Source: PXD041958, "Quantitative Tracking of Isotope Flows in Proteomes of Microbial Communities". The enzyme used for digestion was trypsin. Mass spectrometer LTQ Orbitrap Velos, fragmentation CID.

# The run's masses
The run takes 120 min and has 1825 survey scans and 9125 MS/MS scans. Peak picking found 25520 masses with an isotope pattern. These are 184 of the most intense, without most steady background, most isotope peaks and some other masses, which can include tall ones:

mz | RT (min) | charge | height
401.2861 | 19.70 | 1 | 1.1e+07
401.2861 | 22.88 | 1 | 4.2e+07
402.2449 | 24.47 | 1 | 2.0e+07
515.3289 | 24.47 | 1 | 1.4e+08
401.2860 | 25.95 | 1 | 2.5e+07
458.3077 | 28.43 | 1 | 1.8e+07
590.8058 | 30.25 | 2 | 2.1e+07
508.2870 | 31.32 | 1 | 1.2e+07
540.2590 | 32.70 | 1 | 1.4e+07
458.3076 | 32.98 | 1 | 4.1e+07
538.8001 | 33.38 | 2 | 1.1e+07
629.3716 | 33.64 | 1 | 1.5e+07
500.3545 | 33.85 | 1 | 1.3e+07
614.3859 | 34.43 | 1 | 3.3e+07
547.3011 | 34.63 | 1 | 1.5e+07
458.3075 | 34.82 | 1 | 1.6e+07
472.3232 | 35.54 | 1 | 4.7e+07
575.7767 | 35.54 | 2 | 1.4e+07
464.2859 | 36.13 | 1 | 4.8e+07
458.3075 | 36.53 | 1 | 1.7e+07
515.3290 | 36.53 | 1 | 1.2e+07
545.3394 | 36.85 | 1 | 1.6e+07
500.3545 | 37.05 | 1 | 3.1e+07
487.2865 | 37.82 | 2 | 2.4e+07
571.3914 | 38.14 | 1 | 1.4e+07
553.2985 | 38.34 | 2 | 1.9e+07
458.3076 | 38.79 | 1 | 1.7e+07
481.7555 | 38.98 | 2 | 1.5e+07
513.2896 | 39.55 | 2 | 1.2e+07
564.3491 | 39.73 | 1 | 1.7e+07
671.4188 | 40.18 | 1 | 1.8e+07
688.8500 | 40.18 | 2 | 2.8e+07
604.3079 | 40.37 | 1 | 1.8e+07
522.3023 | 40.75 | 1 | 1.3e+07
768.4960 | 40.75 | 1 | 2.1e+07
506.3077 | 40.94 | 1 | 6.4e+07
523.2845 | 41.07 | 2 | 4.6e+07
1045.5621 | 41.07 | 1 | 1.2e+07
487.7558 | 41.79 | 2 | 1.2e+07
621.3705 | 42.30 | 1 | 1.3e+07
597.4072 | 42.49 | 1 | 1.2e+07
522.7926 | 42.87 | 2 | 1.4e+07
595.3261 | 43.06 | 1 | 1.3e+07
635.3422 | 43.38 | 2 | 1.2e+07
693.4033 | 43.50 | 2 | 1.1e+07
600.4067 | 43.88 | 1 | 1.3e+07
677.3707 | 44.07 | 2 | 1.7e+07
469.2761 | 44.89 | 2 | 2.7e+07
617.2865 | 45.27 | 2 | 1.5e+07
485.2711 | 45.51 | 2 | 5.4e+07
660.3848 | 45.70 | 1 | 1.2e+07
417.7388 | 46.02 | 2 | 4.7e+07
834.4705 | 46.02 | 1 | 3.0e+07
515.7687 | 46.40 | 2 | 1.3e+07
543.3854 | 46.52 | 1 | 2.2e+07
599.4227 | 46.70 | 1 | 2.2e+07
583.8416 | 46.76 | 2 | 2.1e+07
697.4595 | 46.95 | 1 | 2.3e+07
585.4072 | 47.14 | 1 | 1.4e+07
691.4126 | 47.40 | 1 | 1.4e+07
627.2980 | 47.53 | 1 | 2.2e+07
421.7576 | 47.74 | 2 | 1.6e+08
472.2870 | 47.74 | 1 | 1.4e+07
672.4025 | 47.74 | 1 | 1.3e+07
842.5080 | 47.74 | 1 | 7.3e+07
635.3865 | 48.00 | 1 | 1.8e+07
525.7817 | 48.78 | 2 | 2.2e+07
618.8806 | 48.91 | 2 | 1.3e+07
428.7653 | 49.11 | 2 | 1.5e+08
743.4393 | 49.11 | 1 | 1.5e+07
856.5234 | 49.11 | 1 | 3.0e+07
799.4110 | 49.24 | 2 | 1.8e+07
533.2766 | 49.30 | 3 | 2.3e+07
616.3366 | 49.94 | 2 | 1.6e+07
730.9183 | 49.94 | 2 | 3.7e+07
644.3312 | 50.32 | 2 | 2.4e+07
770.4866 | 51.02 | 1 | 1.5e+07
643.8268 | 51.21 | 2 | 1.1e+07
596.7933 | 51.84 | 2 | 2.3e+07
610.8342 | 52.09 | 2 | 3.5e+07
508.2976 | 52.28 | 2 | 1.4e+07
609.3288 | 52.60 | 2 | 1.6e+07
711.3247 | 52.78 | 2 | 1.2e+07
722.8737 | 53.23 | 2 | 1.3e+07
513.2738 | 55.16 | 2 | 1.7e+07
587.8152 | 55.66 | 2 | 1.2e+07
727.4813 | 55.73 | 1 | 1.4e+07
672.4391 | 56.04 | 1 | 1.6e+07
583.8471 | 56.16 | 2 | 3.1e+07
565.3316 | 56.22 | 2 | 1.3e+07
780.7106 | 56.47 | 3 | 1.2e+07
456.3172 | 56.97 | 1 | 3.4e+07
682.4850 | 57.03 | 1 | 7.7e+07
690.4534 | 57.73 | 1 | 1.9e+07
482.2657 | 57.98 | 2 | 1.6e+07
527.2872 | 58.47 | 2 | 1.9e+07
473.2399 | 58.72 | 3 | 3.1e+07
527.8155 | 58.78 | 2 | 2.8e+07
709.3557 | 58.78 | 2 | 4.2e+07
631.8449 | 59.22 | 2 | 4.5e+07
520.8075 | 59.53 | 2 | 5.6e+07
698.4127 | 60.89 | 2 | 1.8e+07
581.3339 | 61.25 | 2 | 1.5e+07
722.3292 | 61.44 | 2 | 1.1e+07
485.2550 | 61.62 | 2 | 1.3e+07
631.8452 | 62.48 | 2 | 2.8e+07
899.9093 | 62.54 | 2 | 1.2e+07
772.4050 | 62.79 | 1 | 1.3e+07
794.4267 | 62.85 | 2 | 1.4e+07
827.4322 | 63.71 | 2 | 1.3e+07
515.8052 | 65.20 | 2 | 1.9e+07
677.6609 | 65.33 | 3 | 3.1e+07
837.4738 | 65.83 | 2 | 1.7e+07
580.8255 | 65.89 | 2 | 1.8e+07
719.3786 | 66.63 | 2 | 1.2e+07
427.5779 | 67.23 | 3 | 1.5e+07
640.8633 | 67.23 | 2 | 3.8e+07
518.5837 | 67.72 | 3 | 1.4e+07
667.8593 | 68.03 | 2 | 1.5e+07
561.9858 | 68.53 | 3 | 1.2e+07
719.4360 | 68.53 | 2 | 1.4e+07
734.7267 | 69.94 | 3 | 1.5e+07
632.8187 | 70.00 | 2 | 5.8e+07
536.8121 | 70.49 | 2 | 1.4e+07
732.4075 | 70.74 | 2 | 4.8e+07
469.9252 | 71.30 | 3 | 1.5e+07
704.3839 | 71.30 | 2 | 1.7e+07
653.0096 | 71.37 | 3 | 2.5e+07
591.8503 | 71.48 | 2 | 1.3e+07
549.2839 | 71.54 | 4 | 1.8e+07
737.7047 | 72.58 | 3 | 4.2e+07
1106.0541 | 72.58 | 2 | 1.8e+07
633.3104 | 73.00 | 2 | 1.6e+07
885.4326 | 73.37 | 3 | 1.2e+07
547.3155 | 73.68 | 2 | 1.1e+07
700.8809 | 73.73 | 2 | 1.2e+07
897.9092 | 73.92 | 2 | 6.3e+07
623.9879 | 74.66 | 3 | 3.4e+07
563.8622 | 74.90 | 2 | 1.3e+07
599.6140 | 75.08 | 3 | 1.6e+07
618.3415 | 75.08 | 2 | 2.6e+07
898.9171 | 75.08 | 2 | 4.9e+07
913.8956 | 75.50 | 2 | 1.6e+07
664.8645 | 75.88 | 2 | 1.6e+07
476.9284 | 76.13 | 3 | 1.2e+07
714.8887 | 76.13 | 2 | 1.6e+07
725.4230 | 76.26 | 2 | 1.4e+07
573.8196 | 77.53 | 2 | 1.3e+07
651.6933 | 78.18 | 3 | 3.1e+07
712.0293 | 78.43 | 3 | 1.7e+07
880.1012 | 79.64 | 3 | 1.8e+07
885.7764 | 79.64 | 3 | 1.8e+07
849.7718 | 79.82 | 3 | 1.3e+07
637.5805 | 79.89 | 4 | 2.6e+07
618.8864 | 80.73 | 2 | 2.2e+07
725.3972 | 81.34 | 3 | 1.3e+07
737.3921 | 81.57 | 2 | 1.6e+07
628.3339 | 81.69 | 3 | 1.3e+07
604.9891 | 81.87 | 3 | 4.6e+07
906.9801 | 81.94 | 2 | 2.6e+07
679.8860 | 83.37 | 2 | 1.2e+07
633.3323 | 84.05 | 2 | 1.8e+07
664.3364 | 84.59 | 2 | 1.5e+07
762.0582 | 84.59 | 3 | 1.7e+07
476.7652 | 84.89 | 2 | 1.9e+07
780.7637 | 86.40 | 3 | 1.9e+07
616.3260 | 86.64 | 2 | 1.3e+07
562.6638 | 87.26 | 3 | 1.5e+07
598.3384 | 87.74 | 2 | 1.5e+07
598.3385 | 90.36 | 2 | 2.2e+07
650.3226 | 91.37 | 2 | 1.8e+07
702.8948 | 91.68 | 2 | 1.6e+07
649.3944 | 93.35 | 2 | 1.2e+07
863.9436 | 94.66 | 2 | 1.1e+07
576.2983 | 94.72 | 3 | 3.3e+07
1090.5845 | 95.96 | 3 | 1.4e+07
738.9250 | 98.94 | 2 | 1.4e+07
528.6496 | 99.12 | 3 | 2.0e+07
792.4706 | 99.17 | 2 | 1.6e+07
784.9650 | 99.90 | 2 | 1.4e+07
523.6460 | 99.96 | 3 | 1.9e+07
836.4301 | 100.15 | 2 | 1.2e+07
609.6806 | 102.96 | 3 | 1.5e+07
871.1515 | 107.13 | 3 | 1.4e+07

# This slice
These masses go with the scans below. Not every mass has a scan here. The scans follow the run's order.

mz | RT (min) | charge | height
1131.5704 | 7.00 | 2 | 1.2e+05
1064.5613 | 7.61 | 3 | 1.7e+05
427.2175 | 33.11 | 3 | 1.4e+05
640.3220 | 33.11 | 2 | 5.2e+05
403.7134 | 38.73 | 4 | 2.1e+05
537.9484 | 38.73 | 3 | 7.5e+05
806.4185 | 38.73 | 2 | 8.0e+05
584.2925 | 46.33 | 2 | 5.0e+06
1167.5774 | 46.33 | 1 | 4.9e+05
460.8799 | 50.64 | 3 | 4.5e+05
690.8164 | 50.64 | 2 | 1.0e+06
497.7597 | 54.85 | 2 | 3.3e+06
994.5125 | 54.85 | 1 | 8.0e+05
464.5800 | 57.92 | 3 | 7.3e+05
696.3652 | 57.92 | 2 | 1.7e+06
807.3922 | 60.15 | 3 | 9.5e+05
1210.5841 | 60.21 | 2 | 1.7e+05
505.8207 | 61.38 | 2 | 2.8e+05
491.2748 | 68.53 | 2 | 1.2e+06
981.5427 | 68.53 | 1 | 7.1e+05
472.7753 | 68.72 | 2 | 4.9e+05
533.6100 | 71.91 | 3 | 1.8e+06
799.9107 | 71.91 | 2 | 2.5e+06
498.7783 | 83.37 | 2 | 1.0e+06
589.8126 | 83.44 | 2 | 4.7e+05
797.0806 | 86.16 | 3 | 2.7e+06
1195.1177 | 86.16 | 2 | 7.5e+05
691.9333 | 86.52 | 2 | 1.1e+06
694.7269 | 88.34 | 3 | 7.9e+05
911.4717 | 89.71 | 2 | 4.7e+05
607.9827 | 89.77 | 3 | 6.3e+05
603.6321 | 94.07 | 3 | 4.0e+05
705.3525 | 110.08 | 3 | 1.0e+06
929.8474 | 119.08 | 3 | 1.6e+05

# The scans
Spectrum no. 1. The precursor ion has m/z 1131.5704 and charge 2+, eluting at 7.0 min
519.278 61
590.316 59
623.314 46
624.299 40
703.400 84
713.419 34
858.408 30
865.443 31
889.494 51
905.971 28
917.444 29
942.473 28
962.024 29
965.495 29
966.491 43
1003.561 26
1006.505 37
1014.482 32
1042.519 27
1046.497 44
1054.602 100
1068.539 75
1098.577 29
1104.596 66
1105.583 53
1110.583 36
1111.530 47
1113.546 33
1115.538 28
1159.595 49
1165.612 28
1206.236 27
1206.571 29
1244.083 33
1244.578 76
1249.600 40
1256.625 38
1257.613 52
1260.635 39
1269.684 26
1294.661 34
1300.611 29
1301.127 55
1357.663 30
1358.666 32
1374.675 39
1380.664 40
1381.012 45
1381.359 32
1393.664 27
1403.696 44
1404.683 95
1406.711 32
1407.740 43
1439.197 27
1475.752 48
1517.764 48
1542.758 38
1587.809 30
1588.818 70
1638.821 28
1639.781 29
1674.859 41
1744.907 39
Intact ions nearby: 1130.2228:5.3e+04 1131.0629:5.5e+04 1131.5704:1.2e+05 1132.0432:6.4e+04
Top hit: TDGDVSVALFQYTGAIAYAN(deam)GK - possible, 50%
Assignments: y13 = 1404.683 | y15 = 1588.818 | y12 = 1257.613 | y14 = 1517.764 | y10 = 966.491 | y6 = 624.299 | y9 = 865.443 | b16 = 1638.821 | b11-H2O = 1115.538

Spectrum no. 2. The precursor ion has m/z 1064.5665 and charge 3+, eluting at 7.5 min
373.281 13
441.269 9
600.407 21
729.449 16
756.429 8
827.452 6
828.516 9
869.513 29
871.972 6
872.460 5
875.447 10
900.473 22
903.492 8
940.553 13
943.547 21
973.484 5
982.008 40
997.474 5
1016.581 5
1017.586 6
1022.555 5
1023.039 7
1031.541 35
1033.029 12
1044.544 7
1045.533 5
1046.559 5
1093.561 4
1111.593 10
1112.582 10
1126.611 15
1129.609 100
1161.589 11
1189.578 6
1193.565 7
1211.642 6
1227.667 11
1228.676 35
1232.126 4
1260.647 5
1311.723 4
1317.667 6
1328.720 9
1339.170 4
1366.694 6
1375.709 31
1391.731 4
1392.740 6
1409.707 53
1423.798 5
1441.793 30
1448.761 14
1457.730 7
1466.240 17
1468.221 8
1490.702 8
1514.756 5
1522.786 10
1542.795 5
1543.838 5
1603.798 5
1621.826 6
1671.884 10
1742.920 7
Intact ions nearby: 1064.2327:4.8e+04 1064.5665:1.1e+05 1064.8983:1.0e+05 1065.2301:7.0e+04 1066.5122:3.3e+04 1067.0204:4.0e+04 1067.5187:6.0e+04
Top hit: ILDVPFAIADATTLTEAGYVGEDVENIILK with an M+1 precursor - confident, 99%
Assignments: y10 = 1129.609 | y11 = 1228.676 | y26^2+ = 1375.709 | b14 = 1441.793 | b8 = 869.513 | y8 = 943.547 | y5 = 600.407 | y6 = 729.449 | b11 = 1126.611 | y13 = 1448.761 | y3 = 373.281 | b9 = 940.553 | y19^2+ = 1033.029 | b12 = 1227.667 | y22^2+ = 1161.589 | y10-H2O = 1111.593 | b16 = 1671.884 | y16^2+ = 875.447 | y10-NH3 = 1112.582 | b4 = 441.269 | b13 = 1328.720 | y7 = 828.516 | b7 = 756.429 | b17 = 1742.920 | y11-NH3 = 1211.642 | y12 iso1 = 1392.740 | y26-H2O^2+ = 1366.694 | y12 = 1391.731

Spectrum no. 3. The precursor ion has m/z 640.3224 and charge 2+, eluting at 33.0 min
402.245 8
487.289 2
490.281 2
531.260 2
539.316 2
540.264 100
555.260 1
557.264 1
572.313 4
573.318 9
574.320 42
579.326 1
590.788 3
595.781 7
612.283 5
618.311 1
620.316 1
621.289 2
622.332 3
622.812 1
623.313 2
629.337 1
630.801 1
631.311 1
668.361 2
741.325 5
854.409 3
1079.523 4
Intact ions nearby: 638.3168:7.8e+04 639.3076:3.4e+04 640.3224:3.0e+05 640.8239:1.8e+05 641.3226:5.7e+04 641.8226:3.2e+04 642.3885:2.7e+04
Top hit: VTPQIEGGGHER - confident, 99%
Assignments: y10^2+ = 540.264 | y6 = 612.283 | y7 = 741.325 | y10 = 1079.523 | y11^2+ = 590.788 | y8 = 854.409 | y10-H2O^2+ = 531.260 | b5 = 539.316 | b6 = 668.361 | y5 = 555.260 | precursor-H2O^2+ = 631.311

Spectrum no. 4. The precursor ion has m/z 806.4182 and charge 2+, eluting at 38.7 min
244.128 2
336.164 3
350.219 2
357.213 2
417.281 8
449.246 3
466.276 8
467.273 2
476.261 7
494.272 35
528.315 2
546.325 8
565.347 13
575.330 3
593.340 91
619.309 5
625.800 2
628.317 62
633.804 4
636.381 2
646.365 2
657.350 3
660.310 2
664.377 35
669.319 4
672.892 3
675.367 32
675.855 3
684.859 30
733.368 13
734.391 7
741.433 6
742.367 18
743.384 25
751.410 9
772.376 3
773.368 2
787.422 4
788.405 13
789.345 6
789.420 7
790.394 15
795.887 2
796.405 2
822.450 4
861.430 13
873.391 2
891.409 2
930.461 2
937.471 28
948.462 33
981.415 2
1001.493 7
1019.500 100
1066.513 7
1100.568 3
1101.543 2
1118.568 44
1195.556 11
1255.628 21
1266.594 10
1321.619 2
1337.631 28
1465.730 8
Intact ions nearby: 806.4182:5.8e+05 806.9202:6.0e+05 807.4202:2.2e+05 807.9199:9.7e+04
Top hit: SGVIHVASADEEAAKK - confident, 99%
Assignments: y10 = 1019.500 | b6 = 593.340 | y12^2+ = 628.317 | y11 = 1118.568 | b7 = 664.377 | b5 = 494.272 | y9 = 948.462 | y6 = 675.367 | y13^2+ = 684.859 | b14 = 1337.631 | b10 = 937.471 | y12 = 1255.628 | y7 = 790.394 | b15^2+ = 733.368 | a6 = 565.347 | y8 = 861.430 | b12 = 1195.556 | b13 = 1266.594 | b8 = 751.410 | a5 = 466.276 | y4 = 417.281 | y5 = 546.325 | b15 = 1465.730 | b5-H2O = 476.261 | b11 = 1066.513 | y14^2+ = 734.391 | y10-H2O = 1001.493 | y12-H2O^2+ = 619.309 | b14^2+ = 669.319 | b9 = 822.450 | b13^2+ = 633.804 | b6-H2O = 575.330 | y6-H2O = 657.350 | y13-H2O^2+ = 675.855 | y7-H2O = 772.376 | b14-H2O^2+ = 660.310 | y11-NH3 = 1101.543 | b7-H2O = 646.365 | b4 = 357.213 | internal VIH = 350.219 | b3 = 244.128 | a7 = 636.381 | y7-NH3 = 773.368 | y5-H2O = 528.315

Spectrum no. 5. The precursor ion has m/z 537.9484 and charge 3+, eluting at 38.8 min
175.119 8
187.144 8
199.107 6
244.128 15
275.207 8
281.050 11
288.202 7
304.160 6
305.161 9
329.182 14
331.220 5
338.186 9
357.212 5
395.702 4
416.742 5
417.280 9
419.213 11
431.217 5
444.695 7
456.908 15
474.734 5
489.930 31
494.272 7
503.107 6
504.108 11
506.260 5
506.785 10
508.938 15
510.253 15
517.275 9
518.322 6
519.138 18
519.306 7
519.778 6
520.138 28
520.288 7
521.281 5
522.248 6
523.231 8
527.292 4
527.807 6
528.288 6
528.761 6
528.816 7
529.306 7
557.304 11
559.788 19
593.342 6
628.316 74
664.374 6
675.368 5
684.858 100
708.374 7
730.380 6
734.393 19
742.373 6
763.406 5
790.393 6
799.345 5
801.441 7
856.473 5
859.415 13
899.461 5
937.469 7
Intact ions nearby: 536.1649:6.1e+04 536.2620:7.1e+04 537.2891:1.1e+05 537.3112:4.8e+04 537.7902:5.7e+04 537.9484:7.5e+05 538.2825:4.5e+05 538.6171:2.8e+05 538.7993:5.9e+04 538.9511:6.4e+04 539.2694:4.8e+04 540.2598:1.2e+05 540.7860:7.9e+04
Same neutral mass as scan 4, at another charge and at about the same time. Recurring here: scan 4's b7, b10, y4, y6, y7, y12^2+, y13^2+ and y14^2+.
Top hit: SGVIHVASADEEAAKK - confident, 99%
Assignments: y13^2+ = 684.858 | y12^2+ = 628.316 | y14^3+ = 489.930 | y14^2+ = 734.393 | y11^2+ = 559.788 | y13^3+ = 456.908 | y10^2+ = 510.253 | b3 = 244.128 | y15^3+ = 508.938 | y6-H2O^2+ = 329.182 | y6^2+ = 338.186 | y4 = 417.280 | y2 = 275.207 | b5 = 494.272 | b10 = 937.469 | y7 = 790.393 | b6 = 593.342 | b7 = 664.374 | y6 = 675.368 | y9^2+ = 474.734 | y8^2+ = 431.217 | b4 = 357.212 | y7^2+ = 395.702

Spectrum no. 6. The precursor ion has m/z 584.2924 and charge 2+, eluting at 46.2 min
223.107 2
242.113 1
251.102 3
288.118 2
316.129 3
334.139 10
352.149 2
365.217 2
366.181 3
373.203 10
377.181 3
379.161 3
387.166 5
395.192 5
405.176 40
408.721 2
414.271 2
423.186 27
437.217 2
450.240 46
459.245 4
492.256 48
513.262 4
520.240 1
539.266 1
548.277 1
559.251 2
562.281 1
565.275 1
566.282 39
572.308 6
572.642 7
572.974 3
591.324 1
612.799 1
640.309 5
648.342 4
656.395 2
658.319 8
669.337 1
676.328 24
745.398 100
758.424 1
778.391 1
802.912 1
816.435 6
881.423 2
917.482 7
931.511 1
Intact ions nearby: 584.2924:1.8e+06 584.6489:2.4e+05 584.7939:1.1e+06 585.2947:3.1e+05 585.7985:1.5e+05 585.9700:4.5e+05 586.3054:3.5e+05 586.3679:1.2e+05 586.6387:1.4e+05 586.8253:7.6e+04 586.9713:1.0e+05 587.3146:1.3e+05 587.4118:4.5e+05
Top hit: YSTAPGVPYGR - confident, 99%
Assignments: y7 = 745.398 | y4 = 492.256 | y9-H2O^2+ = 450.240 | b4-H2O = 405.176 | b4 = 423.186 | b7 = 676.328 | b3-H2O = 334.139 | y7^2+ = 373.203 | b7-H2O = 658.319 | y9 = 917.482 | y8 = 816.435 | a4 = 395.192 | y9^2+ = 459.245 | y6 = 648.342 | b2 = 251.102 | b3 = 352.149 | y8^2+ = 408.721 | b6-H2O = 559.251 | a2 = 223.107 | y5 = 591.324 | b5 = 520.240

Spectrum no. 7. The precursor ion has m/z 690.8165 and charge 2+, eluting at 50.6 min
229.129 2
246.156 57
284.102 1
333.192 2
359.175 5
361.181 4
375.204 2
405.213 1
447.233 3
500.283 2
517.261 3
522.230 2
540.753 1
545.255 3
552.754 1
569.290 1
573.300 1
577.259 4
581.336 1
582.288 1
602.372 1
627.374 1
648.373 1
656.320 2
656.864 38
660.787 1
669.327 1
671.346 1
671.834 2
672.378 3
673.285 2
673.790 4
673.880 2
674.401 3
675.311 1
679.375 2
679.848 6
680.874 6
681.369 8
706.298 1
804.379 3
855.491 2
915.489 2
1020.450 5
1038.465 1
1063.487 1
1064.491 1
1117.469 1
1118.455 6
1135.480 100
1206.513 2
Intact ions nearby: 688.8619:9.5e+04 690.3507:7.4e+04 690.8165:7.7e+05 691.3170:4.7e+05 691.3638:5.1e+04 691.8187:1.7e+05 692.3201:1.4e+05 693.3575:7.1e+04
Top hit: WNAFRESEDAR - probable, 90%
Assignments: b9 = 1135.480 | y2 = 246.156 | b9-NH3 = 1118.455 | b8 = 1020.450 | y5 = 577.259 | y3 = 361.181 | b6 = 804.379 | y2-NH3 = 229.129 | b10 = 1206.513 | b2-NH3 = 284.102 | y9^2+ = 540.753 | y6 = 706.298 | y9-NH3 iso1 = 1064.491 | b9-H2O = 1117.469 | y9-NH3 = 1063.487

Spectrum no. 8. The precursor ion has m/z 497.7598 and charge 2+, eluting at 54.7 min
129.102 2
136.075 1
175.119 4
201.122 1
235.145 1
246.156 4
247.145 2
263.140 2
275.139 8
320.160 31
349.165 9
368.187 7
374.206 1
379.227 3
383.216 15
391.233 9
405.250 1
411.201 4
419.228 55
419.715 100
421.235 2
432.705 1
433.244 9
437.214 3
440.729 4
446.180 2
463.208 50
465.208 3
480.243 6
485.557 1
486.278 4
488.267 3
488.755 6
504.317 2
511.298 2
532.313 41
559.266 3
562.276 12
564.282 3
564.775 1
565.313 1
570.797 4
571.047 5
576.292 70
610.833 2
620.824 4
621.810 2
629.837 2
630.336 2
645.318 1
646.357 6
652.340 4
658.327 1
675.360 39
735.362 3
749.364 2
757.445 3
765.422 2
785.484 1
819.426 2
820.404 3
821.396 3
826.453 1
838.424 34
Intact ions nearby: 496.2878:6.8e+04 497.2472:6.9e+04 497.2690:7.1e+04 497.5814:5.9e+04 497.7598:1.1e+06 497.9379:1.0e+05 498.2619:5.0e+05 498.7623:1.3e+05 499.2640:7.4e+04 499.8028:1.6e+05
Top hit: GVYVINCAR - probable, 95%
Assignments: y7^2+ = 419.715 | y5 = 576.292 | b4 = 419.228 | y4 = 463.208 | b5 = 532.313 | y6 = 675.360 | y7 = 838.424 | b3 = 320.160 | a4 = 391.233 | y3 = 349.165 | precursor-H2O^2+ = 488.755 | b6 = 646.357 | y1 = 175.119 | y2 = 246.156 | y7-NH3^2+ = 411.201 | b8 = 820.404 | y5-NH3 = 559.266 | y7-NH3 = 821.396 | b7 = 749.364 | a5 = 504.317 | y4-NH3 = 446.180 | a2 = 129.102 | internal VY = 263.140 | internal VY-CO = 235.145 | y6-NH3 = 658.327 | immonium Y = 136.075

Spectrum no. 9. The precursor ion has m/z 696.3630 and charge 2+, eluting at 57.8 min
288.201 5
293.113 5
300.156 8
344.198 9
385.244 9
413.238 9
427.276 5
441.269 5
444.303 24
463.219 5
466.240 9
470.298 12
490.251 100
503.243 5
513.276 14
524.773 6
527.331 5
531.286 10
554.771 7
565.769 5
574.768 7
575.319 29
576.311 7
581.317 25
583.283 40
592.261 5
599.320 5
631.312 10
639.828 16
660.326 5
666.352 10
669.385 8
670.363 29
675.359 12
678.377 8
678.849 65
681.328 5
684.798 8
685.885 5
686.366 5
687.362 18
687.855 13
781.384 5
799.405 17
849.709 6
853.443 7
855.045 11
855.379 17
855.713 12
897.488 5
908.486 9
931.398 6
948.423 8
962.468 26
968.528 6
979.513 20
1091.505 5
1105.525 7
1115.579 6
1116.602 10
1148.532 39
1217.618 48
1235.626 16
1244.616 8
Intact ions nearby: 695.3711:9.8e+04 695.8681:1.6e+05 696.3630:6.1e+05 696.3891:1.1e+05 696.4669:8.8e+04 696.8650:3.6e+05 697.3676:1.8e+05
Top hit: LLGEYENELRR - confident, 98%
Assignments: y7^2+ = 490.251 | b10 = 1217.618 | y9^2+ = 583.283 | y9-NH3 = 1148.532 | y5-NH3 = 670.363 | y7-NH3 = 962.468 | y3 = 444.303 | precursor-H2O^2+ = 687.362 | y6-NH3 = 799.405 | y10^2+ = 639.828 | internal NELR = 513.276 | precursor-NH3^2+ = 687.855 | y10-NH3^2+ = 631.312 | y5^2+ = 344.198 | a4 = 385.244 | b4 = 413.238 | y5-H2O = 669.385 | b8 = 948.423 | internal LGE = 300.156 | y9-NH3^2+ = 574.768 | b5 = 576.311 | y8^2+ = 554.771 | b8-NH3 = 931.398 | y8-NH3 = 1091.505 | y3-NH3 = 427.276 | internal LGEY = 463.219 | internal EY = 293.113

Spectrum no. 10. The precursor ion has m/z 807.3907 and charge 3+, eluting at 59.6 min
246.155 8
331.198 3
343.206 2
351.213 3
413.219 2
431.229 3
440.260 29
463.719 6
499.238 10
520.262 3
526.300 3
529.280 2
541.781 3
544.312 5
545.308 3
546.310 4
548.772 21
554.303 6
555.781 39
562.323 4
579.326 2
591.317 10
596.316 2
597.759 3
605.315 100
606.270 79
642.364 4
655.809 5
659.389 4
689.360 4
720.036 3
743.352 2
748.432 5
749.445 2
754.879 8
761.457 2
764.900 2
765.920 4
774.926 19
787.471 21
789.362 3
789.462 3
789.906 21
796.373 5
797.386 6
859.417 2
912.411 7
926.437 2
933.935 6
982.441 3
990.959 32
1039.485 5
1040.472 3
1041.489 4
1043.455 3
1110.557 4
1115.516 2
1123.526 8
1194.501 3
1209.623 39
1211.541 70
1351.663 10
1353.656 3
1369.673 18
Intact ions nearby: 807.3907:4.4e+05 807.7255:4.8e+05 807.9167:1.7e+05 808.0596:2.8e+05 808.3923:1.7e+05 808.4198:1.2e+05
Top hit: LPPRDPYAEAVPAMDNENPPAR - confident, 98%
Assignments: b11^2+ = 605.315 | y11^2+ = 606.270 | y11 = 1211.541 | b11 = 1209.623 | b10^2+ = 555.781 | b18^2+ = 990.959 | y4 = 440.260 | b14^2+ = 754.879 | b21^2+ = 1123.526 | y2 = 246.155 | y8 = 912.411 | y7 = 797.386 | b17^2+ = 933.935 | y5 = 554.303 | b19^2+ = 1039.485 | y12^2+ = 655.809 | b13^2+ = 689.360 | b10 = 1110.557 | y9 = 1043.455 | b9^2+ = 520.262 | b18-NH3^2+ = 982.441 | y11-NH3^2+ = 597.759 | internal PPR = 351.213 | y3 = 343.206 | b5 = 579.326

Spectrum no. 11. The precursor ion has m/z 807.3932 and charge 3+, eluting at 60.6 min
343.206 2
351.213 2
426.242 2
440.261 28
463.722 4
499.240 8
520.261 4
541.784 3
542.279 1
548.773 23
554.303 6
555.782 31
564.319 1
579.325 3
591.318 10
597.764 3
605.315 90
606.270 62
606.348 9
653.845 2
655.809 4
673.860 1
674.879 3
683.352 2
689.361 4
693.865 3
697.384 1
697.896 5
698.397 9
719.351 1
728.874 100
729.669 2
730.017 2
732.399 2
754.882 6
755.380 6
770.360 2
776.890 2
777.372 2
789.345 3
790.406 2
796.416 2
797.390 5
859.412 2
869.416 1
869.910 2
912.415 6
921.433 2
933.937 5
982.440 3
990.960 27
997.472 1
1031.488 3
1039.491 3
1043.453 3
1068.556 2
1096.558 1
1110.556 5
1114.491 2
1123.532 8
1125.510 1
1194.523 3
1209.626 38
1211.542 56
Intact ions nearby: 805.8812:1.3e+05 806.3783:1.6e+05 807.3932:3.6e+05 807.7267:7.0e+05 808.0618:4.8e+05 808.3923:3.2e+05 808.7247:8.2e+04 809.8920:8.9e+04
The same precursor as scan 10. Shared peaks include scan 10's y3, y4, y5, y7, y8, y9, y11 and y12^2+.
Top hit: LPPRDPYAEAVPAMDNENPPAR - confident, 98%
Assignments: b11^2+ = 605.315 | y11 = 1211.542 | b11 = 1209.626 | b10^2+ = 555.782 | y4 = 440.261 | b18^2+ = 990.960 | b21^2+ = 1123.532 | y5 = 554.303 | b14^2+ iso1 = 755.380 | y8 = 912.415 | b14^2+ = 754.882 | b17^2+ = 933.937 | b10 = 1110.556 | y7 = 797.390 | b13^2+ = 689.361 | b9^2+ = 520.261 | y12^2+ = 655.809 | b19^2+ = 1039.491 | b18-NH3^2+ = 982.440 | y9 = 1043.453 | y11-NH3 = 1194.523 | y11-NH3^2+ = 597.764 | b5 = 579.325 | b12^2+ = 653.845 | internal PPR = 351.213 | b16^2+ iso1 = 869.910 | y3 = 343.206 | y6 = 683.352 | y10 = 1114.491 | y17^2+ = 921.433 | b16^2+ = 869.416

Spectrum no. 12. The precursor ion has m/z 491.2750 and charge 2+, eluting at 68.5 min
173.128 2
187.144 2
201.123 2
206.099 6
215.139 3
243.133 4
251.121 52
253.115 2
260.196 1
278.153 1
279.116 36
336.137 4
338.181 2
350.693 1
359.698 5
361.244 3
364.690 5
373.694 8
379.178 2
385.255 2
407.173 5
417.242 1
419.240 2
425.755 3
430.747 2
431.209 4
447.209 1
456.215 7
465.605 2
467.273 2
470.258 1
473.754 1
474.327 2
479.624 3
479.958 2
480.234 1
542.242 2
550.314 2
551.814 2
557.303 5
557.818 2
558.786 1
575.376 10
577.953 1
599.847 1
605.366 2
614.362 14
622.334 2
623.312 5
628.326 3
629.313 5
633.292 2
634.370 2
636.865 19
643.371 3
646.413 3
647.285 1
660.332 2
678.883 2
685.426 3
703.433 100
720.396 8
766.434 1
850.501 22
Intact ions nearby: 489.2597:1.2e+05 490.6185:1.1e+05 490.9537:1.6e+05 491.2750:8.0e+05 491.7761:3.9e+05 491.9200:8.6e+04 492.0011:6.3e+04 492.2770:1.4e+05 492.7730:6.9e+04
Top hit: MFGATITLK - confident, 99%
Assignments: y7 = 703.433 | a2 = 251.121 | b2 = 279.116 | y8 = 850.501 | y5 = 575.376 | b4 = 407.173 | b3 = 336.137 | y6 = 646.413 | y7-H2O = 685.426 | y8^2+ = 425.755 | internal TI = 215.139 | y3 = 361.244 | y4 = 474.327 | internal TI-CO = 187.144 | a4 = 379.178 | y2 = 260.196 | y8-NH3^2+ = 417.242

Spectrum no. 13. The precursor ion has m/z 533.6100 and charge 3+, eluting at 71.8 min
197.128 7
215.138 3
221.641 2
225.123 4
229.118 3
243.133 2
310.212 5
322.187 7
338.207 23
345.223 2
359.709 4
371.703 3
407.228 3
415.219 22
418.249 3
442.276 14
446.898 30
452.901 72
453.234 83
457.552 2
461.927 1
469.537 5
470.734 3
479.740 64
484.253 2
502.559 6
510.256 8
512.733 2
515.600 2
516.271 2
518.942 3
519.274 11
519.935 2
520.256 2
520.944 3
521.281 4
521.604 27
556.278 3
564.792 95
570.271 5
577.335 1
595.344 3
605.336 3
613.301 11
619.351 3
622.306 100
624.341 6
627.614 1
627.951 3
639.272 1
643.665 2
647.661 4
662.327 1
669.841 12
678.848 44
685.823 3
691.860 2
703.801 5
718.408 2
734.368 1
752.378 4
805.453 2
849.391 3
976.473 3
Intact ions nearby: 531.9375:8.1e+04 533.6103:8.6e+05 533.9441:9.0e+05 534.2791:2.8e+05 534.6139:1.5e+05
Top hit: EILDGLESHYPGIR - confident, 99%
Assignments: y11^2+ = 622.306 | y10^2+ = 564.792 | b4-H2O = 453.234 | y12^3+ = 452.901 | y8^2+ = 479.740 | y12^2+ = 678.848 | b3-H2O = 338.207 | y7^2+ = 415.219 | y4 = 442.276 | y12-H2O^2+ = 669.841 | y11-H2O^2+ = 613.301 | b5-H2O = 510.256 | b10-H2O^2+ = 570.271 | b7-H2O = 752.378 | b2-H2O = 225.123 | y5 = 605.336 | y6^2+ = 371.703 | a2 = 215.138 | y8-H2O^2+ = 470.734 | internal LD = 229.118 | b9-H2O = 976.473 | y10-NH3^2+ = 556.278 | y4^2+ = 221.641 | y3 = 345.223 | b2 = 243.133

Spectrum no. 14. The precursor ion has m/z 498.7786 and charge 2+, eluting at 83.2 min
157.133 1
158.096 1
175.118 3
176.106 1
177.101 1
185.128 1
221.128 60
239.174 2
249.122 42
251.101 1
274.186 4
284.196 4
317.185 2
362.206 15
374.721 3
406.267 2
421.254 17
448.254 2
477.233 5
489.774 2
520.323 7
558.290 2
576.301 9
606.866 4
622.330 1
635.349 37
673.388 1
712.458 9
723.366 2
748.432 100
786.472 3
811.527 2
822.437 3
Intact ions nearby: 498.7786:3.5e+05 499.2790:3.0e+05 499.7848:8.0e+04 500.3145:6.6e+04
Top hit: TFIDVFVR - confident, 99%
Assignments: y6 = 748.432 | a2 = 221.128 | b2 = 249.122 | y5 = 635.349 | y3 = 421.254 | b3 = 362.206 | b5 = 576.301 | y4 = 520.323 | b4 = 477.233 | y2 = 274.186 | b7 = 822.437 | y1 = 175.118 | y6^2+ = 374.721 | precursor-H2O^2+ = 489.774 | b5-H2O = 558.290 | b6 = 723.366 | y7^2+ = 448.254

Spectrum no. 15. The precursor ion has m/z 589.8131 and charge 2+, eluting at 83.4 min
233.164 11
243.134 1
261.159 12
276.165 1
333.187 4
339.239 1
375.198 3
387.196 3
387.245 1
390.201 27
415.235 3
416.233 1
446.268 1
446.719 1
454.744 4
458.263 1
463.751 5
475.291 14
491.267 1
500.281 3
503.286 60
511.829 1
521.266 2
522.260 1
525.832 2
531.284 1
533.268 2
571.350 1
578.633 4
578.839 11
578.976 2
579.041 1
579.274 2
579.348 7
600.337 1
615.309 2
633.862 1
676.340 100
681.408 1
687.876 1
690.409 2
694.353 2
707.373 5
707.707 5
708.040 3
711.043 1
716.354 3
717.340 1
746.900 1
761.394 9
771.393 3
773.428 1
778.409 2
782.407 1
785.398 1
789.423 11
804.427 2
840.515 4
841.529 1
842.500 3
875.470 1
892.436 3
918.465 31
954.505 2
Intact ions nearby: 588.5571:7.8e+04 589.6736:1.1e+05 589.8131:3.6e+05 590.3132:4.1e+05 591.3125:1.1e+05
Top hit: IFEIPGFAER - confident, 99%
Assignments: y6 = 676.340 | b4 = 503.286 | y8 = 918.465 | b3 = 390.201 | a4 = 475.291 | b2 = 261.159 | y7 = 789.423 | a2 = 233.164 | internal IPGF = 415.235 | y3 = 375.198 | b7 = 804.427 | y9^2+ = 533.268 | internal EI = 243.134 | b8 = 875.470 | b5 = 600.337

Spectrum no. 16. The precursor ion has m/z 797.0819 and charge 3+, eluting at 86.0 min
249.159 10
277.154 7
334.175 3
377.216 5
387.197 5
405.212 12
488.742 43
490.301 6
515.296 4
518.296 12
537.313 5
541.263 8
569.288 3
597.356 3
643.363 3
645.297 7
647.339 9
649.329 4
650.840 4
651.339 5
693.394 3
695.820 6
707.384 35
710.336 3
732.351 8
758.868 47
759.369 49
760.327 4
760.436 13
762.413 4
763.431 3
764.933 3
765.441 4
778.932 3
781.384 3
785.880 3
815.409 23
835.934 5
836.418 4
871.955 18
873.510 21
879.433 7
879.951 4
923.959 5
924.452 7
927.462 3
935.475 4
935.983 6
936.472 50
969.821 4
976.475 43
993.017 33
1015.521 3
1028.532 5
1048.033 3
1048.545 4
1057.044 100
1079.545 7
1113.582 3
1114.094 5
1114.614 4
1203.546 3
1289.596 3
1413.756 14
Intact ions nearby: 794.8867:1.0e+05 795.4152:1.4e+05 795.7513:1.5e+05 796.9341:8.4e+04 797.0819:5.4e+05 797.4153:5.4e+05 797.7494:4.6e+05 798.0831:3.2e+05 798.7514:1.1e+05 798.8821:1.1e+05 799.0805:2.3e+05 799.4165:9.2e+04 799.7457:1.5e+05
Top hit: YLGAIEIIPDKAEPFYTYASK - confident, 99%
Assignments: y19^2+ = 1057.044 | y16^2+ = 936.472 | y13^2+ iso1 = 759.369 | y13^2+ = 758.868 | y8 = 976.475 | y8^2+ = 488.742 | b13^2+ = 707.384 | y17^2+ = 993.017 | y14^2+ = 815.409 | b8 = 873.510 | y15^2+ = 871.955 | b13 = 1413.756 | b5 = 518.296 | b4 = 405.212 | a2 = 249.159 | b6 = 647.339 | internal PDKAE = 541.263 | y6 = 732.351 | b2 = 277.154 | a5 = 490.301 | y18^2+ = 1028.532 | b4-H2O = 387.197 | a4 = 377.216 | b3 = 334.175 | y5 = 569.288 | y16-H2O^2+ = 927.462 | y12^2+ = 710.336 | y20^2+ = 1113.582 | y19-H2O^2+ = 1048.033

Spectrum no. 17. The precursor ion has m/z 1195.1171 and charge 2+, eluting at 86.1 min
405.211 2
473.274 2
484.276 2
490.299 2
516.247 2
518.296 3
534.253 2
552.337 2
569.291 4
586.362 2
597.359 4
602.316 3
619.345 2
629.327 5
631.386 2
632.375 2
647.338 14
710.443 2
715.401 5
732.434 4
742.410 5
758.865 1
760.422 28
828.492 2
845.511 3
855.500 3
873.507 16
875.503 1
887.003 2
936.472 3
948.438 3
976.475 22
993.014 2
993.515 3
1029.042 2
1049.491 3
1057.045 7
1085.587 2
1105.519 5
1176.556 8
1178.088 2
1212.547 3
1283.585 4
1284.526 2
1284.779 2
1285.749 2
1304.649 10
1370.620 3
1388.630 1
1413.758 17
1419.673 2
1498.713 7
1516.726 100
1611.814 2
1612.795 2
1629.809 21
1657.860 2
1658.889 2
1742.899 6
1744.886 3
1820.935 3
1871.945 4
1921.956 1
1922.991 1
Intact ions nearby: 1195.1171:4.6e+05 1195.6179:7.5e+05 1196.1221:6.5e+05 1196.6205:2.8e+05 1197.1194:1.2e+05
The same neutral mass as scan 16, at another charge and at about the same time. Shared peaks include that scan's b8, b13, y5, y8, y13^2+, y16^2+, y17^2+ and y19^2+.
Top hit: YLGAIEIIPDKAEPFYTYASK - confident, 99%
Assignments: y13 = 1516.726 | b7 = 760.422 | y8 = 976.475 | y14 = 1629.809 | b13 = 1413.758 | b8 = 873.507 | b6 = 647.338 | y11 = 1304.649 | y10 = 1176.556 | y19^2+ = 1057.045 | y13-H2O = 1498.713 | y15 = 1742.899 | y9 = 1105.519 | b6-H2O = 629.327 | b7-H2O = 742.410 | y16 = 1871.945 | y5 = 569.291 | y17^2+ iso1 = 993.515 | y16^2+ = 936.472 | a8 = 845.511 | b5 = 518.296 | b8-H2O = 855.500 | b16 = 1820.935 | y17^2+ = 993.014 | y12 = 1419.673 | a6 = 619.345 | b4 = 405.211 | y14-H2O = 1611.814 | b10 = 1085.587 | a5 = 490.299 | y14-NH3 = 1612.795 | y13^2+ = 758.865

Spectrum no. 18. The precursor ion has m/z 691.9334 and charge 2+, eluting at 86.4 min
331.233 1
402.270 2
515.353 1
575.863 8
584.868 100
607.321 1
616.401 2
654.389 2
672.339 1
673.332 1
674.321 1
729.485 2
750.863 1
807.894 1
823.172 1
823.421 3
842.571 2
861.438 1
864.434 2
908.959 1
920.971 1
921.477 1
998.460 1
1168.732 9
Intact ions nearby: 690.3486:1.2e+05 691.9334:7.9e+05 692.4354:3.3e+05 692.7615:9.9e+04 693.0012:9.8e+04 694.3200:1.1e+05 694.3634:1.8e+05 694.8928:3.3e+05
Top hit: TLPTQIITIAALK - confident, 99%
Assignments: y11^2+ = 584.868 | y11 = 1168.732 | y11-H2O^2+ = 575.863 | y7 = 729.485 | y4 = 402.270 | y6 = 616.401 | y8 = 842.571 | y3 = 331.233 | y5 = 515.353

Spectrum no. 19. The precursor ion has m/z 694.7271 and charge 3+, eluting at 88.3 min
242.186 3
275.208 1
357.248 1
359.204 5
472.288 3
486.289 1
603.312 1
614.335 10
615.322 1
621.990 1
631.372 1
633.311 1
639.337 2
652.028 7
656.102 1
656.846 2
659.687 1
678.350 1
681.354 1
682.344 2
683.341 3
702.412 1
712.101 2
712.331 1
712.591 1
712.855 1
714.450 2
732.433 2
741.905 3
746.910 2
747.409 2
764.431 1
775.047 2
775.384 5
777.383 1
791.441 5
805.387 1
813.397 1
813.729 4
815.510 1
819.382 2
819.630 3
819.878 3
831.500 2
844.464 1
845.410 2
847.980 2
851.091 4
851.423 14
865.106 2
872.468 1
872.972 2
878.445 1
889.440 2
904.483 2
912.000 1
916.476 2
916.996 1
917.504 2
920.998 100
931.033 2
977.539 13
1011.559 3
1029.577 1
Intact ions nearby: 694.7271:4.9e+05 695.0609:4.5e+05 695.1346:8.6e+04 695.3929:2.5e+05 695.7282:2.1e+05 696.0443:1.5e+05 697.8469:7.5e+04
Top hit: KIPSQ(deam)DLEELLIAQVEKK - probable, 85%
Assignments: y16^2+ = 920.998 | y17^2+ = 977.539 | y16^3+ = 614.335 | y17^3+ = 652.028 | b2 = 242.186 | b16^2+ = 904.483 | y15^2+ iso1 = 872.972 | y4-NH3 = 486.289 | y16-H2O^2+ = 912.000 | y2 = 275.208 | y13^2+ = 764.431 | y5 = 631.372 | y6 = 702.412 | y15^2+ = 872.468

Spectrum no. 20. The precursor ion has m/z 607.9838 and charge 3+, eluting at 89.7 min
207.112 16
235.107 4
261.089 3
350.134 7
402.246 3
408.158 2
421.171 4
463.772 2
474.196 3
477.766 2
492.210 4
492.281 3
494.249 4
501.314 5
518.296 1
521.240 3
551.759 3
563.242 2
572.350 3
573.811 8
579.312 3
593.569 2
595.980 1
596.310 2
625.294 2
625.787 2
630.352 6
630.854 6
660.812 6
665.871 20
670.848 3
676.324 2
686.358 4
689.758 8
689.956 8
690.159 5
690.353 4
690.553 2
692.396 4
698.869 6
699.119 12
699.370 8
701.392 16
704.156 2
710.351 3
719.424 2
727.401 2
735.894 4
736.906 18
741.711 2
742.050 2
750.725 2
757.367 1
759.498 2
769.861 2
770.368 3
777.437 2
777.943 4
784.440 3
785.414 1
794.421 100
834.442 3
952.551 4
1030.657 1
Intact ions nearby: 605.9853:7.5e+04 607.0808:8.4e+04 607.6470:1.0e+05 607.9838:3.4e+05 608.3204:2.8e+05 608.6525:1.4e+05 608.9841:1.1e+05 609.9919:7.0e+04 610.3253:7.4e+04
Top hit: SFDAAALYGHVSTLLEK - confident, 99%
Assignments: y15^2+ = 794.421 | y12^2+ = 665.871 | y14^2+ = 736.906 | y13^2+ = 701.392 | a2 = 207.112 | y10^2+ = 573.811 | b3 = 350.134 | y11^2+ iso1 = 630.854 | y11^2+ = 630.352 | b13^2+ = 660.812 | b2 = 235.107 | b4 = 421.171 | b5 = 492.210 | y9^2+ = 492.281 | b5-H2O = 474.196 | b6 = 563.242 | b7 = 676.324 | y8^2+ = 463.772 | y15-H2O^2+ = 785.414

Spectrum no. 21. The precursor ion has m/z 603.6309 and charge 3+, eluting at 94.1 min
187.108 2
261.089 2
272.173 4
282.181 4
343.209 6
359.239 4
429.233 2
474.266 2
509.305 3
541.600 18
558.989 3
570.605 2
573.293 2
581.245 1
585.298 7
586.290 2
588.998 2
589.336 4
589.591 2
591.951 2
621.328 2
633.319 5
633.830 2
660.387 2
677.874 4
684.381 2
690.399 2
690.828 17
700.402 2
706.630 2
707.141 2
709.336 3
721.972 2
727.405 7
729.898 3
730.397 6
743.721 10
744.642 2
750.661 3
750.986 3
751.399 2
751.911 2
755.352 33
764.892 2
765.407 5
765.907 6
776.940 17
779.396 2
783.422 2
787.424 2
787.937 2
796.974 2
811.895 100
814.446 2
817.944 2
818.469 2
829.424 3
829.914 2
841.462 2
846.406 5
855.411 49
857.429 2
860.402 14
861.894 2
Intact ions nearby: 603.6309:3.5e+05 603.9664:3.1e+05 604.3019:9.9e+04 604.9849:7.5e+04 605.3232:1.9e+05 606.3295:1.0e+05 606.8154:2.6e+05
Top hit: VSLEDAYAFQ(deam)SFFRK - probable, 85%
Assignments: y13^2+ = 811.895 | y14^2+ = 855.411 | y12^2+ = 755.352 | y13^3+ = 541.600 | y11^2+ = 690.828 | y14-H2O^2+ = 846.406 | y10^2+ = 633.319 | b3-H2O = 282.181 | b2 = 187.108 | b4 = 429.233 | y5 = 684.381

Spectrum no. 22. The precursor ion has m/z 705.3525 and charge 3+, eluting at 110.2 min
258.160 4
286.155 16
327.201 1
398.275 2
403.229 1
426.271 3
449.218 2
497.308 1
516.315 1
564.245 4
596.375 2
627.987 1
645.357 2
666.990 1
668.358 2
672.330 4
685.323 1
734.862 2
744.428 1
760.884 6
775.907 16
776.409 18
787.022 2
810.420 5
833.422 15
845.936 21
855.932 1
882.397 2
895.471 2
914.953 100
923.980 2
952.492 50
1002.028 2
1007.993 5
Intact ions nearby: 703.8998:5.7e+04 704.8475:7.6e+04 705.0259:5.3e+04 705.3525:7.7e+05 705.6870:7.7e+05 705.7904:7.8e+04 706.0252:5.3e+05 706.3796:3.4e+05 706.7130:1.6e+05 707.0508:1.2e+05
Top hit: VWYDPEGDFLEVLFEKK - probable, 90%
Assignments: y15^2+ = 914.953 | y13^2+ iso1 = 776.409 | b2 = 286.155 | y13^2+ = 775.907 | y14^2+ = 833.422 | y16^2+ = 1007.993 | b4 = 564.245 | a2 = 258.160 | y16^3+ = 672.330 | b3 = 449.218

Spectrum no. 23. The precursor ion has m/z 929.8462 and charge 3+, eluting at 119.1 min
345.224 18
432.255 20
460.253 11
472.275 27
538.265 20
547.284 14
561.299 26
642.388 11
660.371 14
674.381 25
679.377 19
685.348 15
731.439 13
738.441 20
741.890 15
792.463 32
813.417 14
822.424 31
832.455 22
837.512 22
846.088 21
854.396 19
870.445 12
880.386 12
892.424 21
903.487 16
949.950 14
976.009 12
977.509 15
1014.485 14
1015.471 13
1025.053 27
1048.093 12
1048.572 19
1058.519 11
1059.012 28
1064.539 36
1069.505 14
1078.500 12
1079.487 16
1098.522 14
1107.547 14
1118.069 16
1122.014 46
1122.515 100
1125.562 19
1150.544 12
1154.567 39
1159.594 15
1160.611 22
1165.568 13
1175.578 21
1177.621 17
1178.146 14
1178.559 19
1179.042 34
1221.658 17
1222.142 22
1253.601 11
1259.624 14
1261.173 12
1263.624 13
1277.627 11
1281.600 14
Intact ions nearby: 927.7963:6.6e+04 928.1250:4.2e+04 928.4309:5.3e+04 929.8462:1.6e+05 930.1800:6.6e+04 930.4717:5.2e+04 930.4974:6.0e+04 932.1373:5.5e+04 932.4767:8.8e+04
Top hit: AVIAIGNVVSTPLVIDSSFASALESGLR with an M+1 precursor - probable, 90%
Assignments: y20^2+ = 1025.053 | y5 = 561.299 | y6 = 674.381 | y8 = 832.455 | b9 = 837.512 | b8 = 738.441 | y4 = 432.255 | y3 = 345.224 | y9 = 903.487

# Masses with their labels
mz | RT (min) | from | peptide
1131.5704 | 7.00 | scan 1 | TDGDVSVALFQYTGAIAYAN(deam)GK (uncertain)
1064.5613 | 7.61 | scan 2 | ILDVPFAIADATTLTEAGYVGEDVENIILK with an M+1 precursor
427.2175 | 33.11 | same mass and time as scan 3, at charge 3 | VTPQIEGGGHER
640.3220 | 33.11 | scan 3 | VTPQIEGGGHER
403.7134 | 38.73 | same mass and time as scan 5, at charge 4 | SGVIHVASADEEAAKK
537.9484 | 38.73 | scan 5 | SGVIHVASADEEAAKK
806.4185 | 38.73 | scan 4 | SGVIHVASADEEAAKK
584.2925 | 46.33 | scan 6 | YSTAPGVPYGR
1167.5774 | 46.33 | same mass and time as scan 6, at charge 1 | YSTAPGVPYGR
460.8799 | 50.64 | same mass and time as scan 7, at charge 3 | WNAFRESEDAR
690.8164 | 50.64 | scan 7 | WNAFRESEDAR
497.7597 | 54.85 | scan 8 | GVYVINCAR
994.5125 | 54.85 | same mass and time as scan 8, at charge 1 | GVYVINCAR
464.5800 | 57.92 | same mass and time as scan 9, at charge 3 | LLGEYENELRR
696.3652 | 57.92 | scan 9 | LLGEYENELRR
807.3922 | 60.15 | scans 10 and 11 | LPPRDPYAEAVPAMDNENPPAR
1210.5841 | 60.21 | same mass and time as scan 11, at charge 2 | LPPRDPYAEAVPAMDNENPPAR
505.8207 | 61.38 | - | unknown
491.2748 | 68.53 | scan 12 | MFGATITLK
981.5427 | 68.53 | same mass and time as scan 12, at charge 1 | MFGATITLK
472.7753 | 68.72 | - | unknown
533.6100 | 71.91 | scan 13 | EILDGLESHYPGIR
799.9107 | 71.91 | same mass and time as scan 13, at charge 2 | EILDGLESHYPGIR
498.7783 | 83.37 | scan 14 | TFIDVFVR
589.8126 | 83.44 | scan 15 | IFEIPGFAER
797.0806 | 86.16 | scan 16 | YLGAIEIIPDKAEPFYTYASK
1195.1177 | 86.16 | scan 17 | YLGAIEIIPDKAEPFYTYASK
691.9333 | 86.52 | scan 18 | TLPTQIITIAALK
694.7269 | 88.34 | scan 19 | KIPSQ(deam)DLEELLIAQVEKK
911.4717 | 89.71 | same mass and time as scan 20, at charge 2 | SFDAAALYGHVSTLLEK
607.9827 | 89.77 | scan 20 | SFDAAALYGHVSTLLEK
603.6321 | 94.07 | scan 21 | VSLEDAYAFQ(deam)SFFRK
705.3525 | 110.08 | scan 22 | VWYDPEGDFLEVLFEKK
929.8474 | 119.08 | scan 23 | AVIAIGNVVSTPLVIDSSFASALESGLR with an M+1 precursor